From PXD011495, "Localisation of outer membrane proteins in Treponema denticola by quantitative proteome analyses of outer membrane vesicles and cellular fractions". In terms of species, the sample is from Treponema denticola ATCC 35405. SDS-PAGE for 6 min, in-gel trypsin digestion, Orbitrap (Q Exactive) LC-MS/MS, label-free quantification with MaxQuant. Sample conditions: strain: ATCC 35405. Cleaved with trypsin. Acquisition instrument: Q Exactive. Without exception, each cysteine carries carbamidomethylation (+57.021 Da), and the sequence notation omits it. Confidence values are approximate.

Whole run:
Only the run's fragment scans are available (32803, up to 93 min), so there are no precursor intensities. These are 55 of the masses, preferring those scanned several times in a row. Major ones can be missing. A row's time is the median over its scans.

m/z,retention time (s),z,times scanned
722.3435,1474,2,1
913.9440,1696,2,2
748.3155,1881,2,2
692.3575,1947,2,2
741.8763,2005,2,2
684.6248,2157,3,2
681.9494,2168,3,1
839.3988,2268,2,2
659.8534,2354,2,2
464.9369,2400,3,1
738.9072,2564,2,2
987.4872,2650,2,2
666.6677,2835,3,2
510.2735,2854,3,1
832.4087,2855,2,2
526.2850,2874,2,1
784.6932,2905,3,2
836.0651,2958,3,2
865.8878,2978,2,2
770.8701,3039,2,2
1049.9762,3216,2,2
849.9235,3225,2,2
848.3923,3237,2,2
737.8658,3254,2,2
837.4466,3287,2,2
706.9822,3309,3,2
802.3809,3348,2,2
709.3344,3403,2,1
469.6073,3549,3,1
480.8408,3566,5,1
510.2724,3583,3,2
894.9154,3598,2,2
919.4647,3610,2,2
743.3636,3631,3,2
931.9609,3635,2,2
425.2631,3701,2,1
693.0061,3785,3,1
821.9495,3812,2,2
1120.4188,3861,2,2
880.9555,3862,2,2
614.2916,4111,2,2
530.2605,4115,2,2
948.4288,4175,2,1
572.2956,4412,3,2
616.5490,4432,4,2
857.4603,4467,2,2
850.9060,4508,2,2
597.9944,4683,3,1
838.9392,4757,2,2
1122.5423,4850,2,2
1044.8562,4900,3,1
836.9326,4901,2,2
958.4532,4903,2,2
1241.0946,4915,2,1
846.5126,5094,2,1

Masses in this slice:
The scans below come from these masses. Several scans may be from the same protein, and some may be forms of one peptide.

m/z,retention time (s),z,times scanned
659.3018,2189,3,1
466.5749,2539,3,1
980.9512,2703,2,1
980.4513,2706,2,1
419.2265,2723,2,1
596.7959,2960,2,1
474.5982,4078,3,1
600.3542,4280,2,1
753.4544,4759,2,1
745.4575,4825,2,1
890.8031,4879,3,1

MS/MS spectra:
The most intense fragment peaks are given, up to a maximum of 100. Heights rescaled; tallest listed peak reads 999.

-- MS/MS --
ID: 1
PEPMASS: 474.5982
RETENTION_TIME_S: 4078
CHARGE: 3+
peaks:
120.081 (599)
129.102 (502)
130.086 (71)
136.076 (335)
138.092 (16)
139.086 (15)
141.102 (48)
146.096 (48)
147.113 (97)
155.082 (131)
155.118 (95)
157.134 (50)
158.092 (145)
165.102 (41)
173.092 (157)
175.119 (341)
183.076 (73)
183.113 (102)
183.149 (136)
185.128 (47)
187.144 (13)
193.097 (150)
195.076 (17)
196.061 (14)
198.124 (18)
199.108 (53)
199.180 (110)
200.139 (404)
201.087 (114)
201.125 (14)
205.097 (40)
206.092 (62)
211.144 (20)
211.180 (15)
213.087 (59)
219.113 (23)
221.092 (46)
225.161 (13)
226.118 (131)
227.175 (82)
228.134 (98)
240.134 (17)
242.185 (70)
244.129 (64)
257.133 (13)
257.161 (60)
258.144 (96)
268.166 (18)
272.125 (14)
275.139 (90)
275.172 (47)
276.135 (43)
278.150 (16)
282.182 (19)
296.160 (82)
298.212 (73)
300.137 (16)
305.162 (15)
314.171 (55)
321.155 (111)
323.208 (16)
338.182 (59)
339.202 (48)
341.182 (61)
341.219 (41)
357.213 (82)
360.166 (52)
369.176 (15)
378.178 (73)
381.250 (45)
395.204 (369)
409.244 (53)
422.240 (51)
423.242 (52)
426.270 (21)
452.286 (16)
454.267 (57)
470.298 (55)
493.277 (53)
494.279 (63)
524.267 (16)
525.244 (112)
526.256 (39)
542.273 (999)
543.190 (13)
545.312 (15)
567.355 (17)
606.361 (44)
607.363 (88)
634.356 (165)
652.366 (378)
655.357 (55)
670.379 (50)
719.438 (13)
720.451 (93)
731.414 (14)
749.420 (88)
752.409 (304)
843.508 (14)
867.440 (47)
Proposed peptides:
1. EALLKDPIFGYR - 99%
Protein: DUF4468 domain-containing protein (TDE_0066, Q73RM2)
Peak assignments: y4 at 542.273, immonium F at 120.081, b6-H2O at 652.366, y3 at 395.204, y1 at 175.119, immonium Y at 136.076, y6 at 752.409, a2 at 173.092, int. GY-CO at 193.097, y1-NH3 at 158.092, int. PI-CO at 183.149, b2 at 201.087, y4-NH3 at 525.244, y2-NH3 at 321.155, int. LL-CO at 199.180, b7-H2O at 749.420, b3-H2O at 296.160, int. LL at 227.175, int. LKD at 357.213, b2-H2O at 183.076, y3-NH3 at 378.178, int. ALL at 298.212, int. LK at 242.185, int. KD at 244.129, int. KDP at 341.182, int. DP at 213.087, y2 at 338.182, int. LKDP at 454.267, b3 at 314.171, int. LLKD at 470.298, y5 at 655.357, b4-H2O at 409.244, b6 at 670.379, int. AL-CO at 157.134, y7 at 867.440, int. AL at 185.128, int. GY at 221.092, int. FG at 205.097, int. PI at 211.144

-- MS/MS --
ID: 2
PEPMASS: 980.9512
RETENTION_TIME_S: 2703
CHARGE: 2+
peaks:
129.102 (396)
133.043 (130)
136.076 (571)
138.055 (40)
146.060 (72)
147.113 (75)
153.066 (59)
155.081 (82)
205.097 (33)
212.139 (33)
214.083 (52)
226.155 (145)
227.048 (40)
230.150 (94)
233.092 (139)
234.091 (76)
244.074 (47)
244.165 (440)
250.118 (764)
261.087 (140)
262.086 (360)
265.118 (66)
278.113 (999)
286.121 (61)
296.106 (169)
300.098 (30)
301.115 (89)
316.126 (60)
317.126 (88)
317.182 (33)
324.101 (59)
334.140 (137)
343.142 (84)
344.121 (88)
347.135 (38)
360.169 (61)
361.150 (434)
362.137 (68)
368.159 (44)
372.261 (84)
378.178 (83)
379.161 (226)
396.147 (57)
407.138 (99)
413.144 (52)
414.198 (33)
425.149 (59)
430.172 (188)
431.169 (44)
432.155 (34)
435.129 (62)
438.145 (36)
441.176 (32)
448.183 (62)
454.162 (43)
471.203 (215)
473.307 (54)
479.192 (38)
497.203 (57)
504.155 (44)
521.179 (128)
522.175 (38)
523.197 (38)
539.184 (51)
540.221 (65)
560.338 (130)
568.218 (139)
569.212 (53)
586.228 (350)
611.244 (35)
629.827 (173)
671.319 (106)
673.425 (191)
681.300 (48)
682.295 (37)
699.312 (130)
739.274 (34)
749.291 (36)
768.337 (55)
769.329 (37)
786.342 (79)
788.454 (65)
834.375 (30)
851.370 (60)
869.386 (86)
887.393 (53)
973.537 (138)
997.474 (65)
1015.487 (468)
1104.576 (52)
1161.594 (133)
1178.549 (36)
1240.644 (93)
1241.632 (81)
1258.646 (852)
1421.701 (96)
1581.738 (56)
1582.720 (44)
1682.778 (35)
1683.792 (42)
Proposed peptides:
1. NYTCYPGMGQDLSTKPK selected as M+1 - 99%
Protein: DJ-1 family protein (TDE_2500, Q73JT5)
Peak assignments: b2 at 278.113, y12 at 1258.646, a2 at 250.118, immonium Y at 136.076, y2 at 244.165, b3-H2O at 361.150, y1-H2O at 129.102, int. TC at 262.086, int. PGMGQD at 586.228, b3 at 379.161, int. PGMGQ at 471.203, y6 at 673.425, y12++ at 629.827, int. CY-CO at 296.106, y2-H2O at 226.155, b2-NH3 at 261.087, y9 at 973.537, y11 at 1161.594, immonium C(cam) at 133.043, y5 at 560.338, b4-H2O at 521.179, int. YTC-H2O at 407.138, y13 at 1421.701, int. TK at 230.150, y12-H2O at 1240.644, int. GQD at 301.115, int. MGQ at 317.126, int. PGMG at 343.142, y3 at 372.261, int. PG at 155.081, int. TC-CO at 234.091, y1 at 147.113, b3-NH3 at 362.137, int. YT at 265.118, y7 at 788.454, int. PGM at 286.121, int. CY at 324.101, int. YTC at 425.149, y14 at 1581.738, y4 at 473.307, y10 at 1104.576, int. TC-H2O at 244.074, y15 iso1 at 1683.792, y15 at 1682.778, int. MGQD at 432.155, int. TK-H2O at 212.139, int. STK at 317.182, int. GQDL at 414.198

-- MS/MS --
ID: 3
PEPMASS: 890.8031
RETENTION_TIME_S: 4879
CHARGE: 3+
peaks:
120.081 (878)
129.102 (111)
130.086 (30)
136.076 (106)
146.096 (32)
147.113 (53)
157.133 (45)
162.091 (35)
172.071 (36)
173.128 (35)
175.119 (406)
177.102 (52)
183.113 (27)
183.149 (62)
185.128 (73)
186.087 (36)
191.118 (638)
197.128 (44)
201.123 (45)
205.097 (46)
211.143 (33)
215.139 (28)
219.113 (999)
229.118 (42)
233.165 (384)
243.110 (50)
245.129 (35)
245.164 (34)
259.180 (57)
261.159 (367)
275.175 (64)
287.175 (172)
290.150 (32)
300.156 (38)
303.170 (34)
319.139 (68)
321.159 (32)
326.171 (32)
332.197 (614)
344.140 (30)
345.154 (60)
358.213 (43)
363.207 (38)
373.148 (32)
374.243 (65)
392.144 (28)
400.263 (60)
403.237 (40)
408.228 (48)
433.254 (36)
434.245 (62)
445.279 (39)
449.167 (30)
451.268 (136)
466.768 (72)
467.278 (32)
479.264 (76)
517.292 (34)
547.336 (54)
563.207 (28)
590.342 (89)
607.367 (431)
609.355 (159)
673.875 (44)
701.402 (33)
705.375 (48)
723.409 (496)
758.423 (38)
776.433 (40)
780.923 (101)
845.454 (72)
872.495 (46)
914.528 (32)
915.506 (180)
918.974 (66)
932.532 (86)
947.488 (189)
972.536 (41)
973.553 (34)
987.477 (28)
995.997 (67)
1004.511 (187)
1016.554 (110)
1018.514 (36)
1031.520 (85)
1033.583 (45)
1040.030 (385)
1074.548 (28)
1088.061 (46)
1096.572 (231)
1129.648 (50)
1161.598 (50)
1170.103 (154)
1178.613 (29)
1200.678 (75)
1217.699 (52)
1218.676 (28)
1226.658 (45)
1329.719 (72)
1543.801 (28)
Proposed peptides:
1. AFLFLANGFEDVEALTPIDYLRR - 99%
Protein: DJ-1 family protein (TDE_2500, Q73JT5)
Peak assignments: b2 at 219.113, immonium F at 120.081, a2 at 191.118, b3 at 332.197, y12++ at 723.409, y4 at 607.367, y1 at 175.119, y18++ at 1040.030, int. FL-CO at 233.165, int. FL at 261.159, y19++ at 1096.572, y16++ at 947.488, y17++ at 1004.511, y7-NH3 at 915.506, y10++ at 609.355, y20++ at 1170.103, a4 at 451.268, y8-NH3 at 1016.554, immonium Y at 136.076, y13++ at 780.923, y4-NH3 at 590.342, y7 at 932.532, y18-NH3++ at 1031.520, b4 at 479.264, y10-NH3 at 1200.678, int. LA at 185.128, y7++ at 466.768, y11-NH3 at 1329.719, int. NGF at 319.139, y17-NH3++ at 995.997, y15++ at 918.974, int. LFL at 374.243, int. PI-CO at 183.149, int. GF-CO at 177.102, y10 at 1217.699, int. ANG at 243.110, y20-NH3++ at 1161.598, int. FLF at 408.228, int. GF at 205.097, y19-NH3++ at 1088.061, y8 at 1033.583, int. LA-CO at 157.133, int. VE-CO at 201.123, int. LT-H2O at 197.128, y11++ at 673.875, int. VE at 229.118, int. LFLA at 445.279, int. PIDYLR at 758.423, int. VEA at 300.156, int. YLR at 433.254, int. NG at 172.071, int. AN at 186.087, y8++ at 517.292, int. PI at 211.143, y7-H2O at 914.528, int. PID at 326.171, int. GFED at 449.167, y13-NH3 at 1543.801, int. FED at 392.144, int. LT at 215.139

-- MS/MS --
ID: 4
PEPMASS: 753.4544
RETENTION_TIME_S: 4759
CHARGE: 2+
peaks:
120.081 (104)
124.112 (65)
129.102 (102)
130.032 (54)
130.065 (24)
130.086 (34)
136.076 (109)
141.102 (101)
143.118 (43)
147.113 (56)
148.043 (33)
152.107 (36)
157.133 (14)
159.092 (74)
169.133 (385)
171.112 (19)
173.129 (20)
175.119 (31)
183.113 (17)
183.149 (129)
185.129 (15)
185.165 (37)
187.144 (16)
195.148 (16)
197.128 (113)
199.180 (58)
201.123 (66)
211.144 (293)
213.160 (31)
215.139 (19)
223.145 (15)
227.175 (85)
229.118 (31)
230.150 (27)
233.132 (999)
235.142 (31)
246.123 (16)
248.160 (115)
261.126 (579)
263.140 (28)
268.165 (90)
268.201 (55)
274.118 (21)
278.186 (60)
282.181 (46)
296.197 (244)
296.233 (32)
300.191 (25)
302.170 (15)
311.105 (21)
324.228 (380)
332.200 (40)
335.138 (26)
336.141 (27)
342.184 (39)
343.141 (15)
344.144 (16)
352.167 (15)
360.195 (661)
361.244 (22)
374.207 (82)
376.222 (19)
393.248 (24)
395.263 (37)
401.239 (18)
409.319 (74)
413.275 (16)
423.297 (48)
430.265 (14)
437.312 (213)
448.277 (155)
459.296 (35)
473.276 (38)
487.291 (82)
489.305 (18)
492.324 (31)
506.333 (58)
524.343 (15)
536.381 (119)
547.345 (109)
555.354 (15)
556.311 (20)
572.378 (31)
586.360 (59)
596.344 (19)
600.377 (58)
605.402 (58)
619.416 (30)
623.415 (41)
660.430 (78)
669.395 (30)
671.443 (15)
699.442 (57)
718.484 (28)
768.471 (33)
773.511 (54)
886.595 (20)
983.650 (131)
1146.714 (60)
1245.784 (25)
Proposed peptides:
1. M(ox)IVYPLIIVSITK - 99%
Protein: Sodium/dicarboxylate symporter family protein (TDE_0130, Q73RF9)
Peak assignments: a2 at 233.132, b3 at 360.195, b2 at 261.126, int. PLI at 324.228, int. PL at 211.144, b3-CH4SO at 296.197, int. PLII at 437.312, y4 at 448.277, y9 at 983.650, int. PL-CO at 183.149, int. PLIIV at 536.381, y2 at 248.160, b2-CH4SO at 197.128, y5 at 547.345, immonium Y at 136.076, y1-H2O at 129.102, int. LI at 227.175, int. YPL at 374.207, int. YPLI at 487.291, y6 at 660.430, int. SI at 201.123, y10 at 1146.714, int. LI-CO at 199.180, y1 at 147.113, y7 at 773.511, int. IVS-H2O at 282.181, int. PLIIVS at 623.415, a3 at 332.200, b3-H2O at 342.184, int. IVYP at 473.276, int. IV-CO at 185.165, y1-NH3 at 130.086, y9++ at 492.324, int. VY-CO at 235.142, int. IV at 213.160, b6-CH4SO at 669.395, int. VY at 263.140, y2-H2O at 230.150, int. IVS at 300.191, y11 at 1245.784, y3 at 361.244, y8 at 886.595, int. SI-CO at 173.129, b5-CH4SO at 556.311, int. IT at 215.139, int. IVY at 376.222, int. VSIT at 401.239, int. SI-H2O at 183.113, int. IIVS at 413.275, int. IT-CO at 187.144, int. SIT at 302.170, y4-H2O at 430.265

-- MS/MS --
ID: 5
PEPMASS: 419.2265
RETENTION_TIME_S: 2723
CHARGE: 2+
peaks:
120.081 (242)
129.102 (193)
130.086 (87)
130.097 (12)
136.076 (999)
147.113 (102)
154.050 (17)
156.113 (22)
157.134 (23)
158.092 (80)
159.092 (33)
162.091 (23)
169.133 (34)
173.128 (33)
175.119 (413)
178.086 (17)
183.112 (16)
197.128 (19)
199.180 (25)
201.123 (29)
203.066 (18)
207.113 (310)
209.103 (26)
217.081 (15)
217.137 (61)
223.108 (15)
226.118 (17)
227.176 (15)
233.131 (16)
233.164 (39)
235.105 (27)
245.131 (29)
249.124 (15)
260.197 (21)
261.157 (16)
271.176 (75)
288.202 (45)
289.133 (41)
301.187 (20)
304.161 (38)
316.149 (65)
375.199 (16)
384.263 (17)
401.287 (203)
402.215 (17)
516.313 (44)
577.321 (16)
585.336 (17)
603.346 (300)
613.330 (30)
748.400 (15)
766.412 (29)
Proposed peptides:
1. AYSDILR - 99%
Protein: DUF4468 domain-containing protein (TDE_0066, Q73RM2)
Peak assignments: immonium Y at 136.076, y1 at 175.119, a2 at 207.113, y5 at 603.346, y3 at 401.287, y1-NH3 at 158.092, y2-NH3 at 271.176, int. SDI at 316.149, y2 at 288.202, y4 at 516.313, y6 at 766.412, b2 at 235.105, int. IL-CO at 199.180, int. SD at 203.066, y3-NH3 at 384.263, y5-H2O at 585.336, int. IL at 227.176, y6-H2O at 748.400

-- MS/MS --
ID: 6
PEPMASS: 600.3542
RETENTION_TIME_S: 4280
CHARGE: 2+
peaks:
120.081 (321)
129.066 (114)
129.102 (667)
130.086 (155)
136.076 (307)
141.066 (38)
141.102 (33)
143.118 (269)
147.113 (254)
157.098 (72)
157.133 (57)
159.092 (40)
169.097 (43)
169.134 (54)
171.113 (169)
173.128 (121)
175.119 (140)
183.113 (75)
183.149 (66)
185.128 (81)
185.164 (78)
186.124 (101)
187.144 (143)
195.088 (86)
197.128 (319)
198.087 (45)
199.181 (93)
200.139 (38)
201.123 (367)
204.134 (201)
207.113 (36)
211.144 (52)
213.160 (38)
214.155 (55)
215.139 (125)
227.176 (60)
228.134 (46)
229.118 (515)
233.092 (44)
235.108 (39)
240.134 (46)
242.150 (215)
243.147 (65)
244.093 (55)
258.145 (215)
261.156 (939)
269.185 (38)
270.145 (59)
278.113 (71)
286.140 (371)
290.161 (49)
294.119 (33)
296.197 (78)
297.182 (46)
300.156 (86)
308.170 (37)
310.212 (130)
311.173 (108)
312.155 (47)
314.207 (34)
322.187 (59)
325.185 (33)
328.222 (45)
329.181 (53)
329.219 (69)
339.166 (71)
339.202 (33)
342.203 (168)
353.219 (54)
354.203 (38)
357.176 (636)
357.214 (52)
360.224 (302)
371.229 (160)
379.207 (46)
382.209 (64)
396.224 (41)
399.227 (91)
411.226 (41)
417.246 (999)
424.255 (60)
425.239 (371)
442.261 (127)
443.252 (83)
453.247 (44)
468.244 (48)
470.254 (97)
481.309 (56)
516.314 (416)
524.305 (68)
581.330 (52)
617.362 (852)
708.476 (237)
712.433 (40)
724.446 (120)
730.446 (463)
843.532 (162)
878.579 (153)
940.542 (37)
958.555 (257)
Proposed peptides:
1. AGIDLITVGVGGK - 99%
Protein: DJ-1 family protein (TDE_2500, Q73JT5)
Peak assignments: y5 at 417.246, y3 at 261.156, y7 at 617.362, y1-H2O at 129.102, b4 at 357.176, int. ID at 229.118, y8 at 730.446, y6 at 516.314, int. GID at 286.140, int. TV at 201.123, int. IT-H2O at 197.128, y4 at 360.224, int. GI-CO at 143.118, y10 at 958.555, y1 at 147.113, b3 at 242.150, int. TVG at 258.145, y2 at 204.134, int. GI at 171.113, int. IDL at 342.203, y9 at 843.532, int. ITVG at 371.229, y1-NH3 at 130.086, int. IT-CO at 187.144, int. LIT-H2O at 310.212, int. IT at 215.139, int. TV-CO at 173.128, b2 at 129.066, y2-H2O at 186.124, int. LI-CO at 199.181, int. GIDL at 399.227, int. DLIT at 443.252, int. ITV-H2O at 296.197, int. TV-H2O at 183.113, int. VG at 157.098, b4-H2O at 339.166, y3-H2O at 243.147, int. LI at 227.176, a3 at 214.155, a4 at 329.181, y8-NH3++ at 357.214, int. TVG-H2O at 240.134, int. LIT at 328.222, y8-H2O at 712.433, y10-H2O at 940.542, int. ITV at 314.207

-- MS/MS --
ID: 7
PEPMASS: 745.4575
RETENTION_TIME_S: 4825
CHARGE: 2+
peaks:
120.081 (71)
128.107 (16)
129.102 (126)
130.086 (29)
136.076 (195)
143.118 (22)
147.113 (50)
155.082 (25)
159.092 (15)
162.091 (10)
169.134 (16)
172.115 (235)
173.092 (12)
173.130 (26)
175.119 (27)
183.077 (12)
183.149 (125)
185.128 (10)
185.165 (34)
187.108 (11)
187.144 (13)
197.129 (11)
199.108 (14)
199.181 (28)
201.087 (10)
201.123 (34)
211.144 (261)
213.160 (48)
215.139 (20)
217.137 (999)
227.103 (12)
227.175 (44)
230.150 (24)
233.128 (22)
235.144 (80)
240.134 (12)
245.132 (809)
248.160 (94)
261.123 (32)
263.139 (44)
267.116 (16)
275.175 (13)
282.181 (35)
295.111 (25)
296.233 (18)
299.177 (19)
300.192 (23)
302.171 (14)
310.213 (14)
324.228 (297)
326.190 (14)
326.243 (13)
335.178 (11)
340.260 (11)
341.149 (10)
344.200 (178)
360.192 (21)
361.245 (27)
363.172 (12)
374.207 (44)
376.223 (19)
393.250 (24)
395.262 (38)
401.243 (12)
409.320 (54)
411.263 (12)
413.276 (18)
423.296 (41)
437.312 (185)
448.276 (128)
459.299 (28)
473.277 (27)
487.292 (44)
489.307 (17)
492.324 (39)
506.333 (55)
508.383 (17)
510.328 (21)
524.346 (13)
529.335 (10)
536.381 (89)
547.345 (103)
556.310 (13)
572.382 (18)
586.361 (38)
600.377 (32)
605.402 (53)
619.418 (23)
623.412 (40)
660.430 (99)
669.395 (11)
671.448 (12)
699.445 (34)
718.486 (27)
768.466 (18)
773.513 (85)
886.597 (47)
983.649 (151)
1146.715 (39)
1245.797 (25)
Compared with scan 4, the neutral mass is about 15.99 Da lighter. The peaks in common include scan 4's y4, y5, y6, y7, y8, y9, y9++ and y10. Shifted by that mass: scan 4's b2 to 245.132, b3 to 344.200.
Proposed peptides:
1. MIVYPLIIVSITK - 99%
Protein: Sodium/dicarboxylate symporter family protein (TDE_0130, Q73RF9)
Peak assignments: a2 at 217.137, b2 at 245.132, int. PLI at 324.228, int. PL at 211.144, immonium Y at 136.076, int. PLII at 437.312, b3 at 344.200, y9 at 983.649, y4 at 448.276, y1-H2O at 129.102, int. PL-CO at 183.149, y5 at 547.345, y6 at 660.430, y2 at 248.160, int. PLIIV at 536.381, y7 at 773.513, int. VY-CO at 235.144, y1 at 147.113, int. IV at 213.160, y8 at 886.597, int. YPL at 374.207, int. VY at 263.139, int. YPLI at 487.292, int. LI at 227.175, int. PLIIVS at 623.412, y9++ at 492.324, y10 at 1146.715, int. IVS-H2O at 282.181, int. SI at 201.123, int. IV-CO at 185.165, int. YP at 261.123, y1-NH3 at 130.086, int. LI-CO at 199.181, y3 at 361.245, int. IVYP at 473.277, int. SI-CO at 173.130, y2-H2O at 230.150, int. IVS at 300.192, int. YP-CO at 233.128, int. VYP at 360.192, int. IT at 215.139, int. IVY at 376.223, int. IIVS at 413.276, int. SIT at 302.171, b3-H2O at 326.190, int. IIV at 326.243, int. IT-CO at 187.144, int. LII at 340.260, int. VS at 187.108, int. IT-H2O at 197.129, y5-H2O at 529.335

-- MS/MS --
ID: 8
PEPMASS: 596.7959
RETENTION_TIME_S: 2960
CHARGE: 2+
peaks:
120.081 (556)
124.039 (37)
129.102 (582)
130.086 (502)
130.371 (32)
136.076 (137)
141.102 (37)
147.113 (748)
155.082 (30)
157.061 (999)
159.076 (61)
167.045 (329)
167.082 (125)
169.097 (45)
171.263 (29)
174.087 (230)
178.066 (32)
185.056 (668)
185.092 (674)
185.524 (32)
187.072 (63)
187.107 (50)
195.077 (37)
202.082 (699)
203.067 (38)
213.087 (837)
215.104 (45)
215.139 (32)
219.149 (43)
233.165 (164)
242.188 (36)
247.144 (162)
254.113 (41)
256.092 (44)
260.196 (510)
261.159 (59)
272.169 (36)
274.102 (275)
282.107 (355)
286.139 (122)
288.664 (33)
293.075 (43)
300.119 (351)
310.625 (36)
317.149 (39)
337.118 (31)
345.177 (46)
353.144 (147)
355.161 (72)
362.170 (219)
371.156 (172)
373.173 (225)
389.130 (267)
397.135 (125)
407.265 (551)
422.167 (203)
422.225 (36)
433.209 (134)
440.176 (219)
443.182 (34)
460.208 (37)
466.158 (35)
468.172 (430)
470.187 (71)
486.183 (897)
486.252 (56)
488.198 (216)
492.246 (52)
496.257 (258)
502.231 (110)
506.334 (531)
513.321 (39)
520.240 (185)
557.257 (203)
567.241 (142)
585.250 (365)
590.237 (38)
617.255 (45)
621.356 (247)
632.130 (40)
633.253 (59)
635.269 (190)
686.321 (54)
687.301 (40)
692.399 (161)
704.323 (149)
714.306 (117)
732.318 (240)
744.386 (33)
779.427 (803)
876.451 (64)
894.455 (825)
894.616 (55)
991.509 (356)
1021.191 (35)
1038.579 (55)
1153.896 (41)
Proposed peptides:
1. SNPDSADVFIK - 99%
Protein: Sodium/dicarboxylate symporter family protein (TDE_0130, Q73RF9)
Peak assignments: int. PDSAD at 486.183, int. PD at 213.087, y8 at 894.455, y7 at 779.427, y1 at 147.113, b2 at 202.082, int. PD-CO at 185.092, b2-NH3 at 185.056, y1-H2O at 129.102, immonium F at 120.081, y3 at 407.265, y4 at 506.334, y2 at 260.196, y1-NH3 at 130.086, int. PDSADV at 585.250, y9 at 991.509, b3-NH3 at 282.107, int. PDS at 300.119, int. DSA at 274.102, int. DSAD at 389.130, y9++ at 496.257, y5 at 621.356, a2 at 174.087, int. SADV at 373.173, int. DVF at 362.170, int. PDSA at 371.156, int. FI-CO at 233.165, int. VF at 247.144, y6 at 692.399, int. ADVF at 433.209, b4-NH3 at 397.135, int. ADV at 286.139, y8-H2O at 876.451, int. AD at 187.072, int. SA at 159.076, int. FI at 261.159, int. DV-CO at 187.107, int. DV at 215.104, int. DSA-H2O at 256.092, int. VF-CO at 219.149, int. DS at 203.067, y2-H2O at 242.188

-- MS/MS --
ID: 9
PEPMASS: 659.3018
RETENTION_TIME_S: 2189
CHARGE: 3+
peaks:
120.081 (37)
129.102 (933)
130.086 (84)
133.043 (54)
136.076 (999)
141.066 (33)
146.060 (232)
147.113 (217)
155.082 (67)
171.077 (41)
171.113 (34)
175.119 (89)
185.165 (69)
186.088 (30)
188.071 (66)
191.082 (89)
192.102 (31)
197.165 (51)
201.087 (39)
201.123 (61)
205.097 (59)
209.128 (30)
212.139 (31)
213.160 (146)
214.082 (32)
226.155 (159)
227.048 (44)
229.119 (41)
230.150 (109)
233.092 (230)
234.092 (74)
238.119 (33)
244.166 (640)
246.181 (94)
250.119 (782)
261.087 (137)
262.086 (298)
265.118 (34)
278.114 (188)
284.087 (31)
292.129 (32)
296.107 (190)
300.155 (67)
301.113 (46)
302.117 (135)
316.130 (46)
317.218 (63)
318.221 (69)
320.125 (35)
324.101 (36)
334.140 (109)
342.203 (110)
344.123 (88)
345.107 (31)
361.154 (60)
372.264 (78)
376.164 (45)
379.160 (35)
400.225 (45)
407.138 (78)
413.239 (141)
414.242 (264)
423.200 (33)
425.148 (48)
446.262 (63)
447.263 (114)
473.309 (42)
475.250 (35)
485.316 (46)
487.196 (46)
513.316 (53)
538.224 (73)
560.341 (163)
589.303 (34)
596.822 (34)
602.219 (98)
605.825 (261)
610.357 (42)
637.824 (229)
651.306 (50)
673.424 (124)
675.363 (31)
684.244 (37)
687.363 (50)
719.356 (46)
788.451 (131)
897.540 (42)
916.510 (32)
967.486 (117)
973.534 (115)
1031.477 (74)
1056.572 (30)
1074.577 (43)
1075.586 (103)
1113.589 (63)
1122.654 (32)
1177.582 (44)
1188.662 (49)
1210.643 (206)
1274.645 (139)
Proposed peptides:
1. NYTCYPGM(ox)GQDLSTKPK - 99%
Protein: DJ-1 family protein (TDE_2500, Q73JT5)
Peak assignments: immonium Y at 136.076, y1-H2O at 129.102, a2 at 250.119, y2 at 244.166, int. GM(ox)G at 262.086, y12-CH4SO++ at 605.825, y12++ at 637.824, y1 at 147.113, y12-CH4SO at 1210.643, b2 at 278.114, y5 at 560.341, y2-H2O at 226.155, y12 at 1274.645, b2-NH3 at 261.087, int. PGM(ox) at 302.117, y7 at 788.451, y6 at 673.424, y9 at 973.534, y1-NH3 at 130.086, int. YTC-H2O at 407.138, y3 at 372.264, y11-CH4SO at 1113.589, b3-H2O at 361.154, immonium C(cam) at 133.043, int. YTC at 425.148, int. PGM(ox)GQ at 487.196, y13++ at 719.356, int. GQD at 301.113, y11 at 1177.582, y4 at 473.309, b5-H2O at 684.244, b3 at 379.160, y11++ at 589.303, y8 at 916.510, y10-CH4SO at 1056.572

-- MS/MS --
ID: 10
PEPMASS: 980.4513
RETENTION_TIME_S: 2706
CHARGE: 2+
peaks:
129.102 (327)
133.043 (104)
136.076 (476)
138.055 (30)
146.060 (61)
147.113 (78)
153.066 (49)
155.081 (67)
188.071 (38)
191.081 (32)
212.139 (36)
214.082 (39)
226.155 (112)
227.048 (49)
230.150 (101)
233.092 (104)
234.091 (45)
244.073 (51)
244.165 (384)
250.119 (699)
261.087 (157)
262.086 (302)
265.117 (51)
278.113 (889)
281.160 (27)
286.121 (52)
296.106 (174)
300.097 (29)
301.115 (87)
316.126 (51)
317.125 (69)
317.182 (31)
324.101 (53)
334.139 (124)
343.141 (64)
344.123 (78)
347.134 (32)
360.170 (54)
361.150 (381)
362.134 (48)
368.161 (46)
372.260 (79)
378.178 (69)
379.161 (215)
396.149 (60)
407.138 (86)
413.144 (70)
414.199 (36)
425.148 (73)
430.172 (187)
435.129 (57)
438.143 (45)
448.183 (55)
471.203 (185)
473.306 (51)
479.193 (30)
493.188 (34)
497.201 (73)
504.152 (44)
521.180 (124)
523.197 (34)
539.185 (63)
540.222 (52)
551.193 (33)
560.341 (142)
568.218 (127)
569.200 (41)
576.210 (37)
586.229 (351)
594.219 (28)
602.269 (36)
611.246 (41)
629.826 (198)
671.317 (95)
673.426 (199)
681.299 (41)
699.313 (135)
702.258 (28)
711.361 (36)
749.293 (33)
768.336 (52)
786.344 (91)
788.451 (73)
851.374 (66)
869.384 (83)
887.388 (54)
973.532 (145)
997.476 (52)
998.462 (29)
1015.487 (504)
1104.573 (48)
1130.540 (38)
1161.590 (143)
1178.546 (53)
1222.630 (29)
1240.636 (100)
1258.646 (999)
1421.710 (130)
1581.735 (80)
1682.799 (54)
Relative to scan 9, this peptide measures about 16.00 Da lighter. Shared peaks include that scan's y1, y2, y3, y4, y5, y6, y7 and y9. Shifted by that mass, divided by the ion's charge: scan 9's y11 to 1161.590, y12 to 1258.646, y12++ to 629.826, y13++ to 711.361.
Proposed peptides:
1. NYTCYPGMGQDLSTKPK - 99%
Protein: DJ-1 family protein (TDE_2500, Q73JT5)
Peak assignments: y12 at 1258.646, b2 at 278.113, a2 at 250.119, immonium Y at 136.076, y2 at 244.165, b3-H2O at 361.150, int. PGMGQD at 586.229, y1-H2O at 129.102, int. TC at 262.086, b3 at 379.161, y6 at 673.426, y12++ at 629.826, int. PGMGQ at 471.203, int. CY-CO at 296.106, b2-NH3 at 261.087, y9 at 973.532, y11 at 1161.590, y5 at 560.341, y13 at 1421.710, b4-H2O at 521.180, y2-H2O at 226.155, immonium C(cam) at 133.043, int. TK at 230.150, y12-H2O at 1240.636, int. GQD at 301.115, int. YTC-H2O at 407.138, y14 at 1581.735, y3 at 372.260, y1 at 147.113, y7 at 788.451, int. YTC at 425.148, int. MGQ at 317.125, int. PG at 155.081, int. PGMG at 343.141, b4 at 539.185, y15 at 1682.799, int. CY at 324.101, int. PGM at 286.121, y4 at 473.306, int. YT at 265.117, int. TC-H2O at 244.073, b3-NH3 at 362.134, y10 at 1104.573, int. TC-CO at 234.091, int. GQDL at 414.199, int. TK-H2O at 212.139, y13++ at 711.361, int. STK at 317.182, b5 at 702.258

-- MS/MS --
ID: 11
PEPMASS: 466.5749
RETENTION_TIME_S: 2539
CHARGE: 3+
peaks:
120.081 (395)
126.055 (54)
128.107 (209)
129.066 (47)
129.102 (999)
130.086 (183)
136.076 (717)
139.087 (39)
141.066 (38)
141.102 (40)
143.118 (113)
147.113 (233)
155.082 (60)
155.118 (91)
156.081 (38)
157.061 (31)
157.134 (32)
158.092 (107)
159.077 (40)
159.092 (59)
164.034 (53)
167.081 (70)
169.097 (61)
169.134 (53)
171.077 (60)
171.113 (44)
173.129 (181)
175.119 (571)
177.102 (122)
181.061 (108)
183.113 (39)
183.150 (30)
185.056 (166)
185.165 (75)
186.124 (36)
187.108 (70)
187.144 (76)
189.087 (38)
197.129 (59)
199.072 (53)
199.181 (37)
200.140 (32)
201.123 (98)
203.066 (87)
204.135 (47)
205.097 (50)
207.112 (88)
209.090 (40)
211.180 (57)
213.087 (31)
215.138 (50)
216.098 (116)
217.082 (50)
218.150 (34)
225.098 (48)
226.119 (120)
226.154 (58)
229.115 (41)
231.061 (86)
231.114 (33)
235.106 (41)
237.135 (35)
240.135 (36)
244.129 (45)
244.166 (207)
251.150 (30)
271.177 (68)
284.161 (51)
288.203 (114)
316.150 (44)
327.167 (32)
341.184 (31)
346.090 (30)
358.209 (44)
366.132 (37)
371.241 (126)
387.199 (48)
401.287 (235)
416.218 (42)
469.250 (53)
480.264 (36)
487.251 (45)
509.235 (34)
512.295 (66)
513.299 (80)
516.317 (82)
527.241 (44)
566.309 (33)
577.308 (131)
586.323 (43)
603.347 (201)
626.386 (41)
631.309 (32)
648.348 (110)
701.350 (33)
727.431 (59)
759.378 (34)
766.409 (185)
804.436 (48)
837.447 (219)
Proposed peptides:
1. SQTDKAYSDILR selected as M+1 - 99%
Protein: DUF4468 domain-containing protein (TDE_0066, Q73RM2)
Peak assignments: immonium Y at 136.076, y1 at 175.119, y3 at 401.287, y7 at 837.447, y5 at 603.347, y6 at 766.409, b2 at 216.098, y2 at 288.203, y1-NH3 at 158.092, y4 at 516.317, y2-NH3 at 271.177, b2-NH3 at 199.072, int. SDI at 316.150, y5-NH3 at 586.323, int. TDKA at 416.218, int. YSD at 366.132, b6 at 631.309

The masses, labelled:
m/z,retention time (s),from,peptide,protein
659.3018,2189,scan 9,NYTCYPGM(ox)GQDLSTKPK,DJ-1 family protein (Q73JT5)
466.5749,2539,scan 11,SQTDKAYSDILR selected as M+1,DUF4468 domain-containing protein (Q73RM2)
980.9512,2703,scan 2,NYTCYPGMGQDLSTKPK selected as M+1,DJ-1 family protein (Q73JT5)
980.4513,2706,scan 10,NYTCYPGMGQDLSTKPK,DJ-1 family protein (Q73JT5)
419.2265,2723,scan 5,AYSDILR,DUF4468 domain-containing protein (Q73RM2)
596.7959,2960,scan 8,SNPDSADVFIK,Sodium/dicarboxylate symporter family protein (Q73RF9)
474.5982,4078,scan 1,EALLKDPIFGYR,DUF4468 domain-containing protein (Q73RM2)
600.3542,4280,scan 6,AGIDLITVGVGGK,DJ-1 family protein (Q73JT5)
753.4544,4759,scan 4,M(ox)IVYPLIIVSITK,Sodium/dicarboxylate symporter family protein (Q73RF9)
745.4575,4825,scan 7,MIVYPLIIVSITK,Sodium/dicarboxylate symporter family protein (Q73RF9)
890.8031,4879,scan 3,AFLFLANGFEDVEALTPIDYLRR,DJ-1 family protein (Q73JT5)

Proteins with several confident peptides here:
- Scans 1, 5 and 11: 3 peptides of DUF4468 domain-containing protein (TDE_0066, Q73RM2). These scans cover residues 63-74 and 178-189 of its 196 residues.
- Scans 2, 3, 6, 9 and 10: 3 peptides of DJ-1 family protein (TDE_2500, Q73JT5). These scans cover residues 4-39 and 121-137 of its 184 residues.
- Scans 4, 7 and 8: 2 peptides of Sodium/dicarboxylate symporter family protein (TDE_0130, Q73RF9). These scans cover residues 78-90 and 204-214 of its 457 residues.